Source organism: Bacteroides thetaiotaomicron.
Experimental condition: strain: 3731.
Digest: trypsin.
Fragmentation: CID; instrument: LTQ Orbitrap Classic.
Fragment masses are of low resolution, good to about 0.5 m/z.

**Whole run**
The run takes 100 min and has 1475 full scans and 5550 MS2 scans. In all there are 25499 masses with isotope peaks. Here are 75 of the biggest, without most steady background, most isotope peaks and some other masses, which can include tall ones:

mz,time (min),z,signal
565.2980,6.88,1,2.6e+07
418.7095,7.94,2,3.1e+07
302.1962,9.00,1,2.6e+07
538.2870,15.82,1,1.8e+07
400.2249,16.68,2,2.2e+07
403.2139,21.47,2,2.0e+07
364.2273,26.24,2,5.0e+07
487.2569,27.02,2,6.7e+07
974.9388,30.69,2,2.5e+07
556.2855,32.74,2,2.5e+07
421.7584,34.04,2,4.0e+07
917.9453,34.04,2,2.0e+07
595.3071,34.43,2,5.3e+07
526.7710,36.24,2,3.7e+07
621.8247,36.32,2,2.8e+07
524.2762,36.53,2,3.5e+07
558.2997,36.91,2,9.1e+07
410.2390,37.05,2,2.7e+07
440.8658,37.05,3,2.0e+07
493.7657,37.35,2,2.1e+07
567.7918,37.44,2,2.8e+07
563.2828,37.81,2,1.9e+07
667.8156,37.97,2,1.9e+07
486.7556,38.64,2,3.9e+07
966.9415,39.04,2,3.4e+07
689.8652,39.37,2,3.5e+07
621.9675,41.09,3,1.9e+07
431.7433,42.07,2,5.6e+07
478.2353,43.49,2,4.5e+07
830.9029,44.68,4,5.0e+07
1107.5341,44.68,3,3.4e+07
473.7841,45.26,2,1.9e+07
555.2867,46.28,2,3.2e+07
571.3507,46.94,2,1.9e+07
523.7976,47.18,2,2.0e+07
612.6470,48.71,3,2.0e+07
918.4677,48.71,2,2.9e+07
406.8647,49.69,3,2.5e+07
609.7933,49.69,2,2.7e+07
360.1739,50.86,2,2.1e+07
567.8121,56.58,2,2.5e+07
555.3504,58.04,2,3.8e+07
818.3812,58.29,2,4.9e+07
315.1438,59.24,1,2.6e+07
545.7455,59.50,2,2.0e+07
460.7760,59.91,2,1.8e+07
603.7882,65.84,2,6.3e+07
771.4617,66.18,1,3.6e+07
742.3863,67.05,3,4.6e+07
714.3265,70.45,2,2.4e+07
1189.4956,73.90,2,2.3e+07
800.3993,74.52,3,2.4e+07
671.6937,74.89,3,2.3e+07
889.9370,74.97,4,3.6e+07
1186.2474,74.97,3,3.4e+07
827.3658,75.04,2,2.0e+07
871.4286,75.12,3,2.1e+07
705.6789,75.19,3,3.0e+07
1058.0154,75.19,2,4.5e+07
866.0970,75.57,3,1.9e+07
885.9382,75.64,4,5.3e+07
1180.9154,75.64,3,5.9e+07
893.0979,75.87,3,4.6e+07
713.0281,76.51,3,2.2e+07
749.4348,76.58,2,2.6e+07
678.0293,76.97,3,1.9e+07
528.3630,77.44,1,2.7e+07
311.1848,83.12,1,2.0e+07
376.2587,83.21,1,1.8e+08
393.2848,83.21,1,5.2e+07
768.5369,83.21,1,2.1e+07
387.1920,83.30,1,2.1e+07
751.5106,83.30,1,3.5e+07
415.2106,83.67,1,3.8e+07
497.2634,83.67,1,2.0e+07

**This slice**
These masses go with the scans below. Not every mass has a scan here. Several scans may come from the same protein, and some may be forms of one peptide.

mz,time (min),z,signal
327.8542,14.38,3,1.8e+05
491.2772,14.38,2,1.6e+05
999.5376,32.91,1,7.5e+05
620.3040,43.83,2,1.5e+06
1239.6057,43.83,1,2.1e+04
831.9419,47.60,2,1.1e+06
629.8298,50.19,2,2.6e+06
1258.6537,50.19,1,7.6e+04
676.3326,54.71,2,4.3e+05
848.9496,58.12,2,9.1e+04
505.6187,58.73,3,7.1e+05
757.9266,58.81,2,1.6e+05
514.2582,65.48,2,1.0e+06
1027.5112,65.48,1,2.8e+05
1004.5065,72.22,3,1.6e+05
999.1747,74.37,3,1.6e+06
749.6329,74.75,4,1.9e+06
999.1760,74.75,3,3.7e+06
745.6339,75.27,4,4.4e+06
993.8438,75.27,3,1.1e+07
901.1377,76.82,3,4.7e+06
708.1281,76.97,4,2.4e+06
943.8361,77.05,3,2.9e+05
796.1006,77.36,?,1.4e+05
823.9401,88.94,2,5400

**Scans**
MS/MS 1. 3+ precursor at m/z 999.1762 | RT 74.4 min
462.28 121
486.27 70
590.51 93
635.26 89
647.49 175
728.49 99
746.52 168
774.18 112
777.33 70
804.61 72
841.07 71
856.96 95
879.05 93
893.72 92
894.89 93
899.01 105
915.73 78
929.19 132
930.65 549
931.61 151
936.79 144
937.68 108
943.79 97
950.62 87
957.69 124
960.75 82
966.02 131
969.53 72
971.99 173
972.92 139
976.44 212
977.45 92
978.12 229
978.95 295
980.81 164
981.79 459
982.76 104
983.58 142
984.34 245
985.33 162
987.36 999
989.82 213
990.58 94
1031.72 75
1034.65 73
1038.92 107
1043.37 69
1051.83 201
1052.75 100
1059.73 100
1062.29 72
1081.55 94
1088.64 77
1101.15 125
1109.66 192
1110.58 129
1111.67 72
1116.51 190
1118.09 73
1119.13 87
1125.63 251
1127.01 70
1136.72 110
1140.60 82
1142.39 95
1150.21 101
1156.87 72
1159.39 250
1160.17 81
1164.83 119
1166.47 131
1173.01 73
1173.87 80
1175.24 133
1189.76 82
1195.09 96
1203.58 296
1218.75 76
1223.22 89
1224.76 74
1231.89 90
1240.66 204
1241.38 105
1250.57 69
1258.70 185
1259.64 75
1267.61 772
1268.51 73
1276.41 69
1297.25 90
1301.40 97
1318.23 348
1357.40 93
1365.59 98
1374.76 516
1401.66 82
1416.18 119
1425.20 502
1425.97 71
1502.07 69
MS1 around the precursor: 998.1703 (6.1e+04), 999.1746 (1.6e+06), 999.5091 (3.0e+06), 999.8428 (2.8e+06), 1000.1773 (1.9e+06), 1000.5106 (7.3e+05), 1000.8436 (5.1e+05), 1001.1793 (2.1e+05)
Candidate peptides:
* GMPVTNFISEEKLNEVAAATM(ox)VGGATLTK - secure, 98%
Labelled peaks:
| m/z | ion |
|---|---|
| 462.28 | y4 |
| 486.27 | b5 |
| 590.51 | y6 |
| 647.49 | y7 |
| 746.52 | y8 |
| 894.89 | b16++ |
| 930.65 | b17++ |
| 960.75 | y19++ |
| 966.02 | b18++ |
| 1136.72 | y12 |
| 1175.24 | b22++ |
| 1203.58 | b23++ |
| 1267.61 | b25++ |
| 1318.23 | b26++ |
| 1374.76 | b27++ |
| 1425.20 | b28++ |

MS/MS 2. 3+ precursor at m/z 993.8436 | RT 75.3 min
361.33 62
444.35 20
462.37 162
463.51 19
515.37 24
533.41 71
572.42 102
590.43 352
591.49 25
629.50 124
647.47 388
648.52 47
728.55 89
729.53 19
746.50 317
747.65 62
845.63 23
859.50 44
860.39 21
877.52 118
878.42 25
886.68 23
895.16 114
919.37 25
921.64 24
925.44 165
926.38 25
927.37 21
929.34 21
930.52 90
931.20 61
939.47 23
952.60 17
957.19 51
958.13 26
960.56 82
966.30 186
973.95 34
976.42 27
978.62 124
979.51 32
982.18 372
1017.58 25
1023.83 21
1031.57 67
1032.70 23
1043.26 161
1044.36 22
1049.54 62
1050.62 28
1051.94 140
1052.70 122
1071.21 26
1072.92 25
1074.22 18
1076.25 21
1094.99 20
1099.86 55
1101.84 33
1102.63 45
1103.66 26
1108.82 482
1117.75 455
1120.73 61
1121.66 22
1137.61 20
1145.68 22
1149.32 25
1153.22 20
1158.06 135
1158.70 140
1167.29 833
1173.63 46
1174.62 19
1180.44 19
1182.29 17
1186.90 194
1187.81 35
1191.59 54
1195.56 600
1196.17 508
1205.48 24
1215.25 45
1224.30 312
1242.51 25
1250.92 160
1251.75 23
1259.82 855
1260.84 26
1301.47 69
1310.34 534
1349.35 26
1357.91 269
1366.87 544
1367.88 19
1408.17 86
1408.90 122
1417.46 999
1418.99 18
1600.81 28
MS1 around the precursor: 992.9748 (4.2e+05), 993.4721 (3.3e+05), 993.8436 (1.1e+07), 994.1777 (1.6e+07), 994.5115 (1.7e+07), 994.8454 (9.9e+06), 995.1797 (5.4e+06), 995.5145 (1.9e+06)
Relative to scan 1, this peptide measures about 16.00 Da lighter. The peaks in common include that scan's b16++, b18++, y4, y6, y7 and y8. Moved by the same mass, divided by the ion's charge: scan 1's b22++ to 1167.29, b23++ to 1195.56, b25++ to 1259.82, b26++ to 1310.34, b27++ to 1366.87.
Candidate peptides:
* GMPVTNFISEEKLNEVAAATMVGGATLTK - secure, 99%
Labelled peaks:
| m/z | ion |
|---|---|
| 361.33 | y3 |
| 444.35 | y4-H2O |
| 462.37 | y4 |
| 463.51 | y4 iso1 |
| 515.37 | y5-H2O |
| 533.41 | y5 |
| 572.42 | y6-H2O or a6 |
| 590.43 | y6 |
| 591.49 | y6 iso1 |
| 629.50 | y7-H2O or y19-H2O+++ |
| 647.47 | y7 |
| 648.52 | y7 iso1 |
| 728.55 | y8-H2O |
| 729.53 | y8-H2O iso1 |
| 746.50 | y8 |
| 747.65 | y8 iso1 |
| 845.63 | b15++ |
| 859.50 | y9-H2O |
| 877.52 | y9 |
| 878.42 | y9 iso1 |
| 895.16 | b16++ |
| 925.44 | y27-H2O+++ |
| 930.52 | b17++ or b9-NH3 |
| 960.56 | y10-H2O |
| 966.30 | b18++ |
| 978.62 | y10 |
| 979.51 | y10 iso1 |
| 1031.57 | y11-H2O |
| 1043.26 | b20-H2O++ |
| 1049.54 | y11 |
| 1050.62 | y11 iso1 |
| 1051.94 | b20++ or y21-H2O++ |
| 1102.63 | y12-H2O |
| 1120.73 | y12 |
| 1121.66 | y12 iso1 |
| 1158.06 | b22-H2O++ |
| 1167.29 | b22++ |
| 1173.63 | y13-H2O |
| 1174.62 | y13-H2O iso1 |
| 1186.90 | b23-H2O++ |
| 1191.59 | y13 |
| 1195.56 | b23++ |
| 1205.48 | b11 |
| 1224.30 | b24++ |
| 1250.92 | b25-H2O++ |
| 1259.82 | b25++ |
| 1310.34 | b26++ |
| 1357.91 | b27-H2O++ |
| 1366.87 | b27++ |
| 1408.17 | b28-H2O++ |
| 1417.46 | b28++ |

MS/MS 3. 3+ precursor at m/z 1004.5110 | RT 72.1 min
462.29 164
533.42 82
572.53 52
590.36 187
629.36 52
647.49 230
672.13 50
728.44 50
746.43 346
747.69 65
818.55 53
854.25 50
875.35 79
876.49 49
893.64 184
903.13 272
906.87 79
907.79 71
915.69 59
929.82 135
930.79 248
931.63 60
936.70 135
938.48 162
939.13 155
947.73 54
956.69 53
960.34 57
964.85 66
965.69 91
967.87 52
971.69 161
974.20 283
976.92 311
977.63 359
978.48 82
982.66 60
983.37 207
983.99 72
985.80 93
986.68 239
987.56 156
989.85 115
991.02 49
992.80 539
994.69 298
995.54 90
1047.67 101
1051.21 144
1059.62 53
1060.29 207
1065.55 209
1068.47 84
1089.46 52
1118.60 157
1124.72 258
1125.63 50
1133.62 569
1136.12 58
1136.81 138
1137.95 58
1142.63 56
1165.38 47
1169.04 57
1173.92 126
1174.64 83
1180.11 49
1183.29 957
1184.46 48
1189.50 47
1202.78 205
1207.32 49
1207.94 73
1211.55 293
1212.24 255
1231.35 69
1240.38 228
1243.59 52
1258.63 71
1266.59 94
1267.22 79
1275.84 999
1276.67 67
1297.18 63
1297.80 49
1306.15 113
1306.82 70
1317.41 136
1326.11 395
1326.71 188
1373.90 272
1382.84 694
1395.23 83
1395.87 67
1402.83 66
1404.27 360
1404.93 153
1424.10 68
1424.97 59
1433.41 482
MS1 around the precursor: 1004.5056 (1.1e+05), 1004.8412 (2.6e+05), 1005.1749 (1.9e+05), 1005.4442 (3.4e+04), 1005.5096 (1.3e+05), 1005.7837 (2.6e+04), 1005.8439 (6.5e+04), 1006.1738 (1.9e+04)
Against scan 1, this peptide measures about 16.00 Da heavier. Shared peaks include scan 1's y4, y6, y7, y8 and y12. Moved by the same mass, divided by the ion's charge: that scan's b16++ to 903.13, b17++ to 938.48, b18++ to 974.20, b22++ to 1183.29, b23++ to 1211.55.
Candidate peptides:
* GM(ox)PVTNFISEEKLNEVAAATM(ox)VGGATLTK - probable, 90%
Labelled peaks:
| m/z | ion |
|---|---|
| 462.29 | y4 |
| 533.42 | y5 |
| 590.36 | y6 |
| 629.36 | y7-H2O |
| 647.49 | y7 |
| 728.44 | y8-H2O |
| 746.43 | y8 |
| 893.64 | y9 |
| 903.13 | b16++ |
| 936.70 | y27+++ |
| 938.48 | b17++ |
| 974.20 | b18++ |
| 985.80 | y28+++ |
| 994.69 | y10 |
| 995.54 | y10 iso1 |
| 1047.67 | y11-H2O |
| 1051.21 | b20-H2O++ |
| 1060.29 | b20++ |
| 1065.55 | y11 |
| 1068.47 | y21++ |
| 1118.60 | y12-H2O |
| 1133.62 | b21++ |
| 1136.81 | y12 |
| 1137.95 | y12 iso1 |
| 1183.29 | b22++ |
| 1202.78 | b23-H2O++ |
| 1211.55 | b23++ |
| 1240.38 | b24++ |
| 1275.84 | b25++ |
| 1306.15 | y25++ |
| 1306.82 | y14 |
| 1317.41 | b26-H2O++ |
| 1326.11 | b26++ |
| 1373.90 | b27-H2O++ |
| 1382.84 | b27++ |
| 1404.27 | y27++ |
| 1433.41 | b28++ |

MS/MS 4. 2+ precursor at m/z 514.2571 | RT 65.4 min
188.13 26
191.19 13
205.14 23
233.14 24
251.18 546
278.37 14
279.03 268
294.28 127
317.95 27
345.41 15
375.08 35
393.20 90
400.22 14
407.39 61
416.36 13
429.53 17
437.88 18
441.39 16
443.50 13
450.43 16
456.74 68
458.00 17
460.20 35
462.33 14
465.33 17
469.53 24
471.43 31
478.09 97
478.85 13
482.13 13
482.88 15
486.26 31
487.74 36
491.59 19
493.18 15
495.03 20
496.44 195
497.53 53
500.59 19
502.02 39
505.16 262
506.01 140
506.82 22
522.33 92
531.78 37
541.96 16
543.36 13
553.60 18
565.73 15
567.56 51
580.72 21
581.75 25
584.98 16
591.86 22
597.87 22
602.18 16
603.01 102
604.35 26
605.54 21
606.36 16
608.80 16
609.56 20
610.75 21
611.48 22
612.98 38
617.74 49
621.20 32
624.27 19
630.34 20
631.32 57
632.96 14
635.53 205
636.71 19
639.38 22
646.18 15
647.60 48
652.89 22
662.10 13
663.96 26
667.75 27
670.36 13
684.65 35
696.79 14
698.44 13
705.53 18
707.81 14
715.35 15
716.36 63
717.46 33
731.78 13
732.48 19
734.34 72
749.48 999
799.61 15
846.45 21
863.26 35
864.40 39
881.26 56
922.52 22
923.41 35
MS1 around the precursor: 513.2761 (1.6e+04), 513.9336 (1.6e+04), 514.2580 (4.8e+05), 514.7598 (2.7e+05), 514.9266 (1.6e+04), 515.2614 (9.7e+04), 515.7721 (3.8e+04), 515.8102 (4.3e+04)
Candidate peptides:
* DYNIDIFK - secure, 99%
Labelled peaks:
| m/z | ion |
|---|---|
| 251.18 | a2 |
| 279.03 | b2 |
| 294.28 | y2 |
| 375.08 | b3-H2O |
| 393.20 | b3 |
| 407.39 | y3 |
| 505.16 | precursor-H2O++ |
| 522.33 | y4 |
| 604.35 | b5-NH3 |
| 621.20 | b5 |
| 635.53 | y5 |
| 636.71 | y5 iso1 |
| 716.36 | b6-H2O |
| 734.34 | b6 |
| 749.48 | y6 |
| 864.40 | b7-NH3 |

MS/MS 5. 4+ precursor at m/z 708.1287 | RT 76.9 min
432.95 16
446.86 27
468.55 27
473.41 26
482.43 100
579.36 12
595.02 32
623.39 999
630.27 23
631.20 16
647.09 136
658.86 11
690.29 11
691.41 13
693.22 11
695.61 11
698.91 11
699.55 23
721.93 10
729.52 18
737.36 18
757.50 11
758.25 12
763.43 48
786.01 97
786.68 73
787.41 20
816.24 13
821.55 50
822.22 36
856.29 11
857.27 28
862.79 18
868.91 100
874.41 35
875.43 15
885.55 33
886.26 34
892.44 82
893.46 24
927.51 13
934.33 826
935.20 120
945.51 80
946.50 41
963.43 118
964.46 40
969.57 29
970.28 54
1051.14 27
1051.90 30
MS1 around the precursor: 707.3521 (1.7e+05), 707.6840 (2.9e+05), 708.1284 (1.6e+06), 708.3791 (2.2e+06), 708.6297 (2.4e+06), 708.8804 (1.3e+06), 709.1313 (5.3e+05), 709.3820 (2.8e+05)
Candidate peptides:
* LLGTSAWYAPGAAGAFVVESILHDQKK - secure, 99%
Labelled peaks:
| m/z | ion |
|---|---|
| 482.43 | b9++ |
| 623.39 | y18+++ |
| 630.27 | b13++ |
| 647.09 | y19+++ |
| 786.01 | y14++ |
| 821.55 | y15++ |
| 868.91 | y25+++ |
| 874.41 | b8-H2O |
| 875.43 | b8-H2O iso1 |
| 885.55 | y17++ |
| 892.44 | b8 |
| 893.46 | b8 iso1 |
| 934.33 | y18++ |
| 945.51 | b9-H2O |
| 946.50 | b9-H2O iso1 |
| 963.43 | b9 |
| 964.46 | b9 iso1 |
| 969.57 | y19++ |
| 1051.14 | y20++ |

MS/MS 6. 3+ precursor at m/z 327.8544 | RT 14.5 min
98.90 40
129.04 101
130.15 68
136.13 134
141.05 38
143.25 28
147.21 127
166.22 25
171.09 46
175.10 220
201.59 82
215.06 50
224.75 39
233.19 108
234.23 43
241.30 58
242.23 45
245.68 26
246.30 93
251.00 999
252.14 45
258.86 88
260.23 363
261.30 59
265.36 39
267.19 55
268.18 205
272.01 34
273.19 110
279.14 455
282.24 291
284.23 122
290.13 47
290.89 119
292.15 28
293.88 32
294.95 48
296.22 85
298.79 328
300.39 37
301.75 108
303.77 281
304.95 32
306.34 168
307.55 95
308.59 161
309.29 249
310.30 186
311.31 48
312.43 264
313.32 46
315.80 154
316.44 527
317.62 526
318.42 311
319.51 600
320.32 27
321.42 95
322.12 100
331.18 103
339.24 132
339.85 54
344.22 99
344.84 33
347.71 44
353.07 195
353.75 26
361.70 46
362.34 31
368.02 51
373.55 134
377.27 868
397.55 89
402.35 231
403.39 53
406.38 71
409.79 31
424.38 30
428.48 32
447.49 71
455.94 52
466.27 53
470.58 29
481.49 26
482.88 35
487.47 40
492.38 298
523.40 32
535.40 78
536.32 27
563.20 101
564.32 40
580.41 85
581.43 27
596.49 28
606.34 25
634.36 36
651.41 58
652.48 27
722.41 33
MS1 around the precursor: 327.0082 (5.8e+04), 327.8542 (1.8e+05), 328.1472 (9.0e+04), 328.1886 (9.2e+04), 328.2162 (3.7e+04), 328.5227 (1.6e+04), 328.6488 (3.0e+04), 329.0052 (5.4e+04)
Candidate peptides:
* AVHGTNAALK - secure, 99%
Labelled peaks:
| m/z | ion |
|---|---|
| 147.21 | y1 |
| 171.09 | b2 |
| 258.86 | y5++ |
| 260.23 | y2 |
| 290.89 | b6++ |
| 309.29 | y6++ |
| 322.12 | precursor-H2O+++ |
| 331.18 | y3 |
| 402.35 | y4 |
| 403.39 | y4 iso1 |
| 466.27 | b5 |
| 580.41 | b6 |
| 581.43 | b6 iso1 |
| 651.41 | b7 |
| 652.48 | b7 iso1 |
| 722.41 | b8 |

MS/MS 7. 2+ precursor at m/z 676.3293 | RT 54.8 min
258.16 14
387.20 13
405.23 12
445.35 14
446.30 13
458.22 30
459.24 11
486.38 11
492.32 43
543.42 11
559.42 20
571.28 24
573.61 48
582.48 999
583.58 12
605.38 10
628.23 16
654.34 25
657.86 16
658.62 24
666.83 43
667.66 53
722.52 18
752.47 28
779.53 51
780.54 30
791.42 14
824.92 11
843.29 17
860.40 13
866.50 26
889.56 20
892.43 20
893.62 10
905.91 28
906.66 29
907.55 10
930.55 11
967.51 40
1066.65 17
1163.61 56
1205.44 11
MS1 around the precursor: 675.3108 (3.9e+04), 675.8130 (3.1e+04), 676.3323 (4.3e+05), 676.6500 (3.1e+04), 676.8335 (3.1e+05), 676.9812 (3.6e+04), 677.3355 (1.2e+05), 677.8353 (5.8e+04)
Candidate peptides:
* GMPVTNFISEEK - secure, 99%
Labelled peaks:
| m/z | ion |
|---|---|
| 405.23 | y3 |
| 458.22 | a5 |
| 492.32 | y4 |
| 582.48 | y10++ |
| 605.38 | y5 |
| 752.47 | y6 |
| 866.50 | y7 |
| 967.51 | y8 |
| 1163.61 | y10 |

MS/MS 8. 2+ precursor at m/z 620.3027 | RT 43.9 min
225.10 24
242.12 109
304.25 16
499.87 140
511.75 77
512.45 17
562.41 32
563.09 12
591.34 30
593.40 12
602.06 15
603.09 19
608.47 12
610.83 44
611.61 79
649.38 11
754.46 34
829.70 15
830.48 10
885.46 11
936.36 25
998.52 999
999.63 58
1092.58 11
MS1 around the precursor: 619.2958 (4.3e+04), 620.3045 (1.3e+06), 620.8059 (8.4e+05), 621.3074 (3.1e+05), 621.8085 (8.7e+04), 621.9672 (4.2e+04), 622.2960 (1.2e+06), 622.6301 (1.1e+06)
Candidate peptides:
* IQPFYATDER - probable, 90%
Labelled peaks:
| m/z | ion |
|---|---|
| 225.10 | b2-NH3 |
| 242.12 | b2 |
| 304.25 | y2 |
| 499.87 | y8++ |
| 591.34 | y5 |
| 611.61 | precursor-H2O++ |
| 649.38 | b5 |
| 754.46 | y6 |
| 936.36 | b8 |
| 998.52 | y8 |
| 999.63 | y8 iso1 |

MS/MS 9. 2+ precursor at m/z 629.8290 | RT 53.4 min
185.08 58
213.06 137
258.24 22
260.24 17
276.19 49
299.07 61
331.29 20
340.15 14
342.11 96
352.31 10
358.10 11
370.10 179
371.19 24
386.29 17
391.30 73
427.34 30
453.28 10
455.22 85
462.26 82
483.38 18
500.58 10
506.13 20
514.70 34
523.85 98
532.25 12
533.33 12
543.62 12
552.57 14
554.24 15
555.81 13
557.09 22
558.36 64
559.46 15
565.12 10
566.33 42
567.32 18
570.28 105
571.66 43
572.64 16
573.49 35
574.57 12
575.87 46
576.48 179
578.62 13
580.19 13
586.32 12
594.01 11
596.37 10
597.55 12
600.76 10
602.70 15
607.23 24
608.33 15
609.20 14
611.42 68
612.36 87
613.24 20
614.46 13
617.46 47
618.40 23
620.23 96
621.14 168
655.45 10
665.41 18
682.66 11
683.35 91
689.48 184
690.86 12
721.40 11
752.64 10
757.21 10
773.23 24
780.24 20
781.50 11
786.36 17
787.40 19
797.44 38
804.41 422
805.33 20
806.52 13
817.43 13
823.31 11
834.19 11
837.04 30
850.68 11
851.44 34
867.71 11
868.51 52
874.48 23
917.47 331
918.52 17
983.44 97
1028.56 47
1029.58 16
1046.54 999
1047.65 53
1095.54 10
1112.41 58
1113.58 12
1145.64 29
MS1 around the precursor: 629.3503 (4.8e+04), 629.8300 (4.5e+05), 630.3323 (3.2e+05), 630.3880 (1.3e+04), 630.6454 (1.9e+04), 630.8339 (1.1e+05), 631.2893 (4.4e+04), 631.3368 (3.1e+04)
Candidate peptides:
* IVELDLNADEK - secure, 99%
Labelled peaks:
| m/z | ion |
|---|---|
| 185.08 | a2 |
| 213.06 | b2 |
| 258.24 | y2-H2O |
| 276.19 | y2 |
| 342.11 | b3 |
| 391.30 | y3 |
| 427.34 | a4 |
| 455.22 | b4 |
| 462.26 | y4 |
| 523.85 | y9++ |
| 558.36 | y5-H2O |
| 559.46 | y5-H2O iso1 |
| 570.28 | b5 |
| 573.49 | y10++ |
| 576.48 | y5 |
| 621.14 | precursor-H2O++ |
| 683.35 | b6 |
| 689.48 | y6 |
| 797.44 | b7 |
| 804.41 | y7 |
| 805.33 | y7 iso1 |
| 851.44 | b8-NH3 |
| 868.51 | b8 |
| 917.47 | y8 |
| 918.52 | y8 iso1 |
| 983.44 | b9 |
| 1028.56 | y9-H2O |
| 1029.58 | y9-H2O iso1 |
| 1046.54 | y9 |
| 1047.65 | y9 iso1 |
| 1112.41 | b10 |
| 1113.58 | b10 iso1 |
| 1145.64 | y10 |

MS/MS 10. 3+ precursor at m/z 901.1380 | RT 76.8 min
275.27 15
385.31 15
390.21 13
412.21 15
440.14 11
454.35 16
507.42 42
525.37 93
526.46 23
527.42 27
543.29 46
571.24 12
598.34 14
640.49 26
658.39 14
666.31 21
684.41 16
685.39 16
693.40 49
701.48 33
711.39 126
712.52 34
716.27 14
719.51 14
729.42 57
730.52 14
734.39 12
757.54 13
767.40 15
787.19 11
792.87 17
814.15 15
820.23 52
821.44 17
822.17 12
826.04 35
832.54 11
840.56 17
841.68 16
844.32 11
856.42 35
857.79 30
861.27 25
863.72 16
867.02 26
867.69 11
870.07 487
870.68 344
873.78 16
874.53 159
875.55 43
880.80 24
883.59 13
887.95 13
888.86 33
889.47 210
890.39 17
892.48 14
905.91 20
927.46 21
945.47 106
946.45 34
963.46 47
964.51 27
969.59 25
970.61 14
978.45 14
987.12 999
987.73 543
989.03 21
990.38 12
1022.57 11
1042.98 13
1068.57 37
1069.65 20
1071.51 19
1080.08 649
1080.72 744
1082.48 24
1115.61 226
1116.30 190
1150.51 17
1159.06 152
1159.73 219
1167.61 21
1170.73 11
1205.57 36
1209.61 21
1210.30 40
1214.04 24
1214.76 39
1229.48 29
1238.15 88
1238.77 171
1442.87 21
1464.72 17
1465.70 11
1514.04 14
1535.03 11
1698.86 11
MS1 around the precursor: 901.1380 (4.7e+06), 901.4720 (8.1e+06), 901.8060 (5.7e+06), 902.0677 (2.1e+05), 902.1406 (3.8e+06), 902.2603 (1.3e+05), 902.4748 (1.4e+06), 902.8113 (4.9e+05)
Against scan 5, this peptide measures about 128.09 Da lighter. Shared peaks include that scan's b9. Moved by the same mass, divided by the ion's charge: that scan's y18++ to 870.07 (y17++ here), y20++ to 987.12 (y19++ here), y25+++ to 826.04 (y24+++ here).
Candidate peptides:
* LLGTSAWYAPGAAGAFVVESILHDQK - secure, 99%
Labelled peaks:
| m/z | ion |
|---|---|
| 525.37 | b6-H2O |
| 526.46 | b6-H2O iso1 |
| 527.42 | y4 |
| 543.29 | b6 |
| 640.49 | y5 |
| 693.40 | y12++ |
| 701.48 | a7 |
| 711.39 | b7-H2O |
| 712.52 | b7-H2O iso1 |
| 729.42 | b7 |
| 730.52 | b7 iso1 |
| 826.04 | y24+++ |
| 867.02 | b18++ |
| 870.07 | y17++ |
| 874.53 | b8-H2O |
| 875.55 | b8-H2O iso1 |
| 945.47 | b9-H2O |
| 946.45 | b9-H2O iso1 |
| 963.46 | b9 |
| 964.51 | b9 iso1 |
| 969.59 | y8 |
| 970.61 | y8 iso1 |
| 987.12 | y19++ |
| 1068.57 | y9 |
| 1069.65 | y9 iso1 |
| 1080.08 | y20++ |
| 1115.61 | y21++ |
| 1159.06 | y22++ |
| 1167.61 | y10 |
| 1209.61 | y23++ |
| 1214.04 | b24++ |
| 1238.15 | y24++ |
| 1442.87 | y13 |

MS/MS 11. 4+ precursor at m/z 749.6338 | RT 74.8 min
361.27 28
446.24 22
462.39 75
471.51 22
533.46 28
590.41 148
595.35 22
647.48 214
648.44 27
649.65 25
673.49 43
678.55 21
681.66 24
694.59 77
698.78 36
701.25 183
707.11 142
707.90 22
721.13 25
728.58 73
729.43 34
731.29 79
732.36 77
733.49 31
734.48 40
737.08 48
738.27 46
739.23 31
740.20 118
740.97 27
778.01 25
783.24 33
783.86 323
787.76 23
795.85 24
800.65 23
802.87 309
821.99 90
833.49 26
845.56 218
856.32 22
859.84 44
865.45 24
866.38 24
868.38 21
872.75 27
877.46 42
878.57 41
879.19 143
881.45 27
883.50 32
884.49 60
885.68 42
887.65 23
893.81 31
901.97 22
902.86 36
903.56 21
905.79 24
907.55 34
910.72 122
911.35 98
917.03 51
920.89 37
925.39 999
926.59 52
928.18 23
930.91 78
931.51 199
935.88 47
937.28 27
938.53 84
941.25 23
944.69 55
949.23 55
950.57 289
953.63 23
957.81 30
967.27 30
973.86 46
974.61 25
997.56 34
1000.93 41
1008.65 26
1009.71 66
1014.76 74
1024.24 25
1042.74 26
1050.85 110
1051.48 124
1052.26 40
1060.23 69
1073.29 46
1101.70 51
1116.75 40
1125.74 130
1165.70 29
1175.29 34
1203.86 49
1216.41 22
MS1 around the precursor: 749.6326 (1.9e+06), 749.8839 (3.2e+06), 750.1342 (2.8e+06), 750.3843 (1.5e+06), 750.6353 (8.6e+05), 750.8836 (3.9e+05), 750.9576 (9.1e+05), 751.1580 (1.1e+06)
The same neutral mass as scan 1, in a different charge state and at about the same time. A modification may sit on another residue here, which would move the fragments between the two sites. The peaks in common include scan 1's y4, y6 and y7.
Candidate peptides:
* GM(ox)PVTNFISEEKLNEVAAATMVGGATLTK - secure, 98%
Labelled peaks:
| m/z | ion |
|---|---|
| 361.27 | y3 |
| 462.39 | y4 |
| 533.46 | y5 |
| 590.41 | y6 |
| 647.48 | y7 |
| 648.44 | y7 iso1 |
| 877.46 | y9 |
| 879.19 | y18-H2O++ |
| 925.39 | y27-H2O+++ |
| 931.51 | y27+++ |
| 938.53 | b17++ |
| 1125.74 | b21++ |

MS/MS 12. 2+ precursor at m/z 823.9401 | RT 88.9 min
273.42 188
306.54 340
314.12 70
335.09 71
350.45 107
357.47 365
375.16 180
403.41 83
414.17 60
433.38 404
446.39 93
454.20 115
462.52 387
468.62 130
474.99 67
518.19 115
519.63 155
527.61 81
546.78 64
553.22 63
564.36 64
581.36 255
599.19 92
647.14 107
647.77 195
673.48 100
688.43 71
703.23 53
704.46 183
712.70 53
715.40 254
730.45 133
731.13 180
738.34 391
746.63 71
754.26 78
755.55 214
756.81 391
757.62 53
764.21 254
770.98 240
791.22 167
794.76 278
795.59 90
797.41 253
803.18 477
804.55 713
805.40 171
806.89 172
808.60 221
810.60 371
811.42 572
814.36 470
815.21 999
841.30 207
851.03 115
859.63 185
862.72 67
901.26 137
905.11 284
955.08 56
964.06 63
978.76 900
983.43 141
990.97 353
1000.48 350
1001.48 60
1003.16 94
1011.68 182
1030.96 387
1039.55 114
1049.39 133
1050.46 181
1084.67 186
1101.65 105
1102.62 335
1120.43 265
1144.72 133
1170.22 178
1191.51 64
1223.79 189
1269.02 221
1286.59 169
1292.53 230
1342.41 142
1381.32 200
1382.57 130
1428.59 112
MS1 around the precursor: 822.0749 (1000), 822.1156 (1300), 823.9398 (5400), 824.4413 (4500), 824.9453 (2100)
Compared with scan 2, the neutral mass is about 1332.64 Da lighter. Shared peaks include scan 2's y4, y7, y8 and y10.
Candidate peptides:
* LNEVAAATMVGGATLTK - secure, 99%
Labelled peaks:
| m/z | ion |
|---|---|
| 357.47 | b3 |
| 462.52 | y4 |
| 527.61 | b5 |
| 581.36 | b6-NH3 |
| 647.77 | y7 |
| 746.63 | y8 |
| 815.21 | precursor-H2O++ |
| 859.63 | y9-H2O |
| 978.76 | y10 |
| 1000.48 | b10 |
| 1001.48 | b10 iso1 |

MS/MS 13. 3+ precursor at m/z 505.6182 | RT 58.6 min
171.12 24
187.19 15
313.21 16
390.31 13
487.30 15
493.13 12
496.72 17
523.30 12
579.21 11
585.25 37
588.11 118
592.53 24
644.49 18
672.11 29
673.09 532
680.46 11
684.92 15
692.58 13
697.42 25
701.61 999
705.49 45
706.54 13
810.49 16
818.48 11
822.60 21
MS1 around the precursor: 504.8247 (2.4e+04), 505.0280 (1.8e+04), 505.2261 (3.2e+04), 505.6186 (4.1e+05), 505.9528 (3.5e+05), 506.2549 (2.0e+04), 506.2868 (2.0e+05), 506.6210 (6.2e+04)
Candidate peptides:
* IGGIENLIISDKDK - secure, 99%
Labelled peaks:
| m/z | ion |
|---|---|
| 171.12 | b2 |
| 588.11 | y10++ |
| 673.09 | y12++ |
| 697.42 | b7 |
| 701.61 | y13++ |
| 705.49 | y6 |
| 706.54 | y6 iso1 |
| 810.49 | b8 |
| 818.48 | y7 |

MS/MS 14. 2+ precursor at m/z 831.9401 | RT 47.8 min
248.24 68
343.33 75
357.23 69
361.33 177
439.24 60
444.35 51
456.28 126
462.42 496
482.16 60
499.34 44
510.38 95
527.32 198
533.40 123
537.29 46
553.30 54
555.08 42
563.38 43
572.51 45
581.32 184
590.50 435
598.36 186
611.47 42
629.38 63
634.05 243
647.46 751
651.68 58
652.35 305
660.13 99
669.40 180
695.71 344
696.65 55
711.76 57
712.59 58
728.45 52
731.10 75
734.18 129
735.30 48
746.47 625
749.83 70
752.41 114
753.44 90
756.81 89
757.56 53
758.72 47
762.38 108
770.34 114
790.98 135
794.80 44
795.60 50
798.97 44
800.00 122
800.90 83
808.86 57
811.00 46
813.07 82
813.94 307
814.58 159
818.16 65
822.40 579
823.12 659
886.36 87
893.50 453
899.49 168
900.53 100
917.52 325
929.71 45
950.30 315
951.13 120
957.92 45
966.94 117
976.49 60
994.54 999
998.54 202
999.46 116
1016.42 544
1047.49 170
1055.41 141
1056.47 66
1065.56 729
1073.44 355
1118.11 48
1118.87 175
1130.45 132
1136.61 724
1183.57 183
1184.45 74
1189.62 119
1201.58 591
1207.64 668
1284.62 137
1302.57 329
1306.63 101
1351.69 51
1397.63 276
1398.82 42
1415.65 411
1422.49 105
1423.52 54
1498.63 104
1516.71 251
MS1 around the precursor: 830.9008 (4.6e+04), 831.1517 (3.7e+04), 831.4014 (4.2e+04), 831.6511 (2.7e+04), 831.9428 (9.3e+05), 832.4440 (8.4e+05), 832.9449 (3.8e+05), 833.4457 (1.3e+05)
Compared with scan 12, the neutral mass is about 16.00 Da heavier. The peaks in common include scan 12's b3, b5, y4, y7 and y8. Shifted by that mass: scan 12's b10 to 1016.42, y10 to 994.54.
Candidate peptides:
* LNEVAAATM(ox)VGGATLTK - secure, 99%
Labelled peaks:
| m/z | ion |
|---|---|
| 248.24 | y2 |
| 343.33 | y3-H2O |
| 357.23 | b3 |
| 361.33 | y3 |
| 439.24 | b4-NH3 |
| 444.35 | y4-H2O |
| 456.28 | b4 |
| 462.42 | y4 |
| 499.34 | a5 |
| 510.38 | b5-NH3 |
| 527.32 | b5 |
| 533.40 | y5 |
| 581.32 | b6-NH3 |
| 590.50 | y6 |
| 598.36 | b6 |
| 629.38 | y7-H2O |
| 647.46 | y7 |
| 652.35 | b7-NH3 |
| 669.40 | b7 |
| 728.45 | y8-H2O |
| 746.47 | y8 |
| 752.41 | b8-H2O |
| 770.34 | b8 |
| 823.12 | precursor-H2O++ |
| 893.50 | y9 |
| 899.49 | b9-H2O |
| 900.53 | b9-H2O iso1 |
| 917.52 | b9 |
| 976.49 | y10-H2O |
| 994.54 | y10 |
| 998.54 | b10-H2O |
| 1016.42 | b10 |
| 1047.49 | y11-H2O |
| 1055.41 | b11-H2O |
| 1065.56 | y11 |
| 1073.44 | b11 |
| 1130.45 | b12 |
| 1136.61 | y12 |
| 1183.57 | b13-H2O |
| 1189.62 | y13-H2O |
| 1201.58 | b13 |
| 1207.64 | y13 |
| 1284.62 | b14-H2O |
| 1302.57 | b14 |
| 1306.63 | y14 |
| 1397.63 | b15-H2O |
| 1415.65 | b15 |
| 1498.63 | b16-H2O |
| 1516.71 | b16 |

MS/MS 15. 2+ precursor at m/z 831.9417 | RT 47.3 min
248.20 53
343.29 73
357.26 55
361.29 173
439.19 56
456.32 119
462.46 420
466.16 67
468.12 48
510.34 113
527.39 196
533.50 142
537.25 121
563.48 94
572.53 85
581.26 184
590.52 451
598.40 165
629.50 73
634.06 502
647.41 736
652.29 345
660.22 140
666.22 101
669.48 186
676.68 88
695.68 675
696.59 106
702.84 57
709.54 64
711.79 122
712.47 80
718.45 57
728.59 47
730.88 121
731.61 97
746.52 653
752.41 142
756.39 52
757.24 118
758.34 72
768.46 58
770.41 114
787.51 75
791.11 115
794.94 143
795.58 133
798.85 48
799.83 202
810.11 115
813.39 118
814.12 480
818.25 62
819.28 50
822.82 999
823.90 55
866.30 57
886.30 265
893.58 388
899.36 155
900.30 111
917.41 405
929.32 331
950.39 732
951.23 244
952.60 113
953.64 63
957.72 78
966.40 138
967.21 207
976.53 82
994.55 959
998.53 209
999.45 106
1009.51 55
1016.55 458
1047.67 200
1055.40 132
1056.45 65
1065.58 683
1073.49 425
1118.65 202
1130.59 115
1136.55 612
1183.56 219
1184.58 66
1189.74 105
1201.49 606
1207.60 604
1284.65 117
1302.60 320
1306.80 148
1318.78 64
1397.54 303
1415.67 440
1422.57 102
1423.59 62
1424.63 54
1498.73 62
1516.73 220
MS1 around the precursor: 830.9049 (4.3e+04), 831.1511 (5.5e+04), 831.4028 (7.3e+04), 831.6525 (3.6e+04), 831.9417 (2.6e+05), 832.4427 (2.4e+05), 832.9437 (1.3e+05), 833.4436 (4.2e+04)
The same precursor as scan 14 and at about the same time. Recurring here: that scan's y7, y8, y9, y10, y11, y12, y13 and y14.
Candidate peptides:
* LNEVAAATM(ox)VGGATLTK - secure, 99%
Labelled peaks:
| m/z | ion |
|---|---|
| 248.20 | y2 |
| 343.29 | y3-H2O |
| 357.26 | b3 |
| 361.29 | y3 |
| 439.19 | b4-NH3 |
| 456.32 | b4 |
| 462.46 | y4 |
| 510.34 | b5-NH3 |
| 527.39 | b5 |
| 533.50 | y5 or y11++ |
| 581.26 | b6-NH3 |
| 590.52 | y6 |
| 598.40 | b6 |
| 629.50 | y7-H2O |
| 647.41 | y7 |
| 652.29 | b7-NH3 |
| 669.48 | b7 |
| 709.54 | y15-H2O++ |
| 718.45 | y15++ |
| 728.59 | y8-H2O |
| 746.52 | y8 |
| 752.41 | b8-H2O |
| 770.41 | b8 |
| 822.82 | precursor-H2O++ |
| 893.58 | y9 |
| 899.36 | b9-H2O |
| 900.30 | b9-H2O iso1 |
| 917.41 | b9 |
| 976.53 | y10-H2O |
| 994.55 | y10 |
| 998.53 | b10-H2O |
| 1016.55 | b10 |
| 1055.40 | b11-H2O |
| 1065.58 | y11 |
| 1073.49 | b11 |
| 1118.65 | y12-H2O |
| 1130.59 | b12 |
| 1136.55 | y12 |
| 1183.56 | b13-H2O |
| 1189.74 | y13-H2O |
| 1201.49 | b13 |
| 1207.60 | y13 |
| 1284.65 | b14-H2O |
| 1302.60 | b14 |
| 1306.80 | y14 |
| 1415.67 | b15 |
| 1498.73 | b16-H2O |
| 1516.73 | b16 |

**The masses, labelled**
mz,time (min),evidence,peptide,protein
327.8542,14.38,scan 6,AVHGTNAALK,mdh
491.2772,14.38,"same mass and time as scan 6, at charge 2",AVHGTNAALK,mdh
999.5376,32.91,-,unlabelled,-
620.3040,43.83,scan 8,IQPFYATDER,rfbC
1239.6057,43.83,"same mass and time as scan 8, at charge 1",IQPFYATDER,rfbC
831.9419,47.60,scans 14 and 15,LNEVAAATM(ox)VGGATLTK,mdh
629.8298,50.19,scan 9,IVELDLNADEK,mdh
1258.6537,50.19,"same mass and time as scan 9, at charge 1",IVELDLNADEK,mdh
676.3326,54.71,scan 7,GMPVTNFISEEK,mdh
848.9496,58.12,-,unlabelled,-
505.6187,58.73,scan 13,IGGIENLIISDKDK,rfbC
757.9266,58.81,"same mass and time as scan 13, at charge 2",IGGIENLIISDKDK,rfbC
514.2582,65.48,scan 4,DYNIDIFK,rfbC
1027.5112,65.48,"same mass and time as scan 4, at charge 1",DYNIDIFK,rfbC
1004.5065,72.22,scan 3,GM(ox)PVTNFISEEKLNEVAAATM(ox)VGGATLTK,mdh
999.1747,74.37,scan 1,GMPVTNFISEEKLNEVAAATM(ox)VGGATLTK,mdh
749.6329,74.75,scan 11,GM(ox)PVTNFISEEKLNEVAAATMVGGATLTK,mdh
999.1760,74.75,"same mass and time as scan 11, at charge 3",GM(ox)PVTNFISEEKLNEVAAATMVGGATLTK,mdh
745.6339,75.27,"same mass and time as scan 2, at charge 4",GMPVTNFISEEKLNEVAAATMVGGATLTK,mdh
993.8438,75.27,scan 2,GMPVTNFISEEKLNEVAAATMVGGATLTK,mdh
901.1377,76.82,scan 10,LLGTSAWYAPGAAGAFVVESILHDQK,mdh
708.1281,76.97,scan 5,LLGTSAWYAPGAAGAFVVESILHDQKK,mdh
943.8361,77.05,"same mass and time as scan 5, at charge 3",LLGTSAWYAPGAAGAFVVESILHDQKK,mdh
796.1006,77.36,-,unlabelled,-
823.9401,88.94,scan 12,LNEVAAATMVGGATLTK,mdh

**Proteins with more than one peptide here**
- Scans 1, 2, 3, 5, 6, 7, 9, 10, 11, 12, 14 and 15: 7 peptides of Malate dehydrogenase (mdh, Q8A0W0). These scans cover residues 192-247, 280-290 and 299-308 of its 313 residues.
- Scans 4, 8 and 13: 3 peptides of dTDP-4-dehydrorhamnose 3,5-epimerase (rfbC, A0A415LWX6). These scans cover residues 18-27, 33-40 and 163-176 of its 189 residues.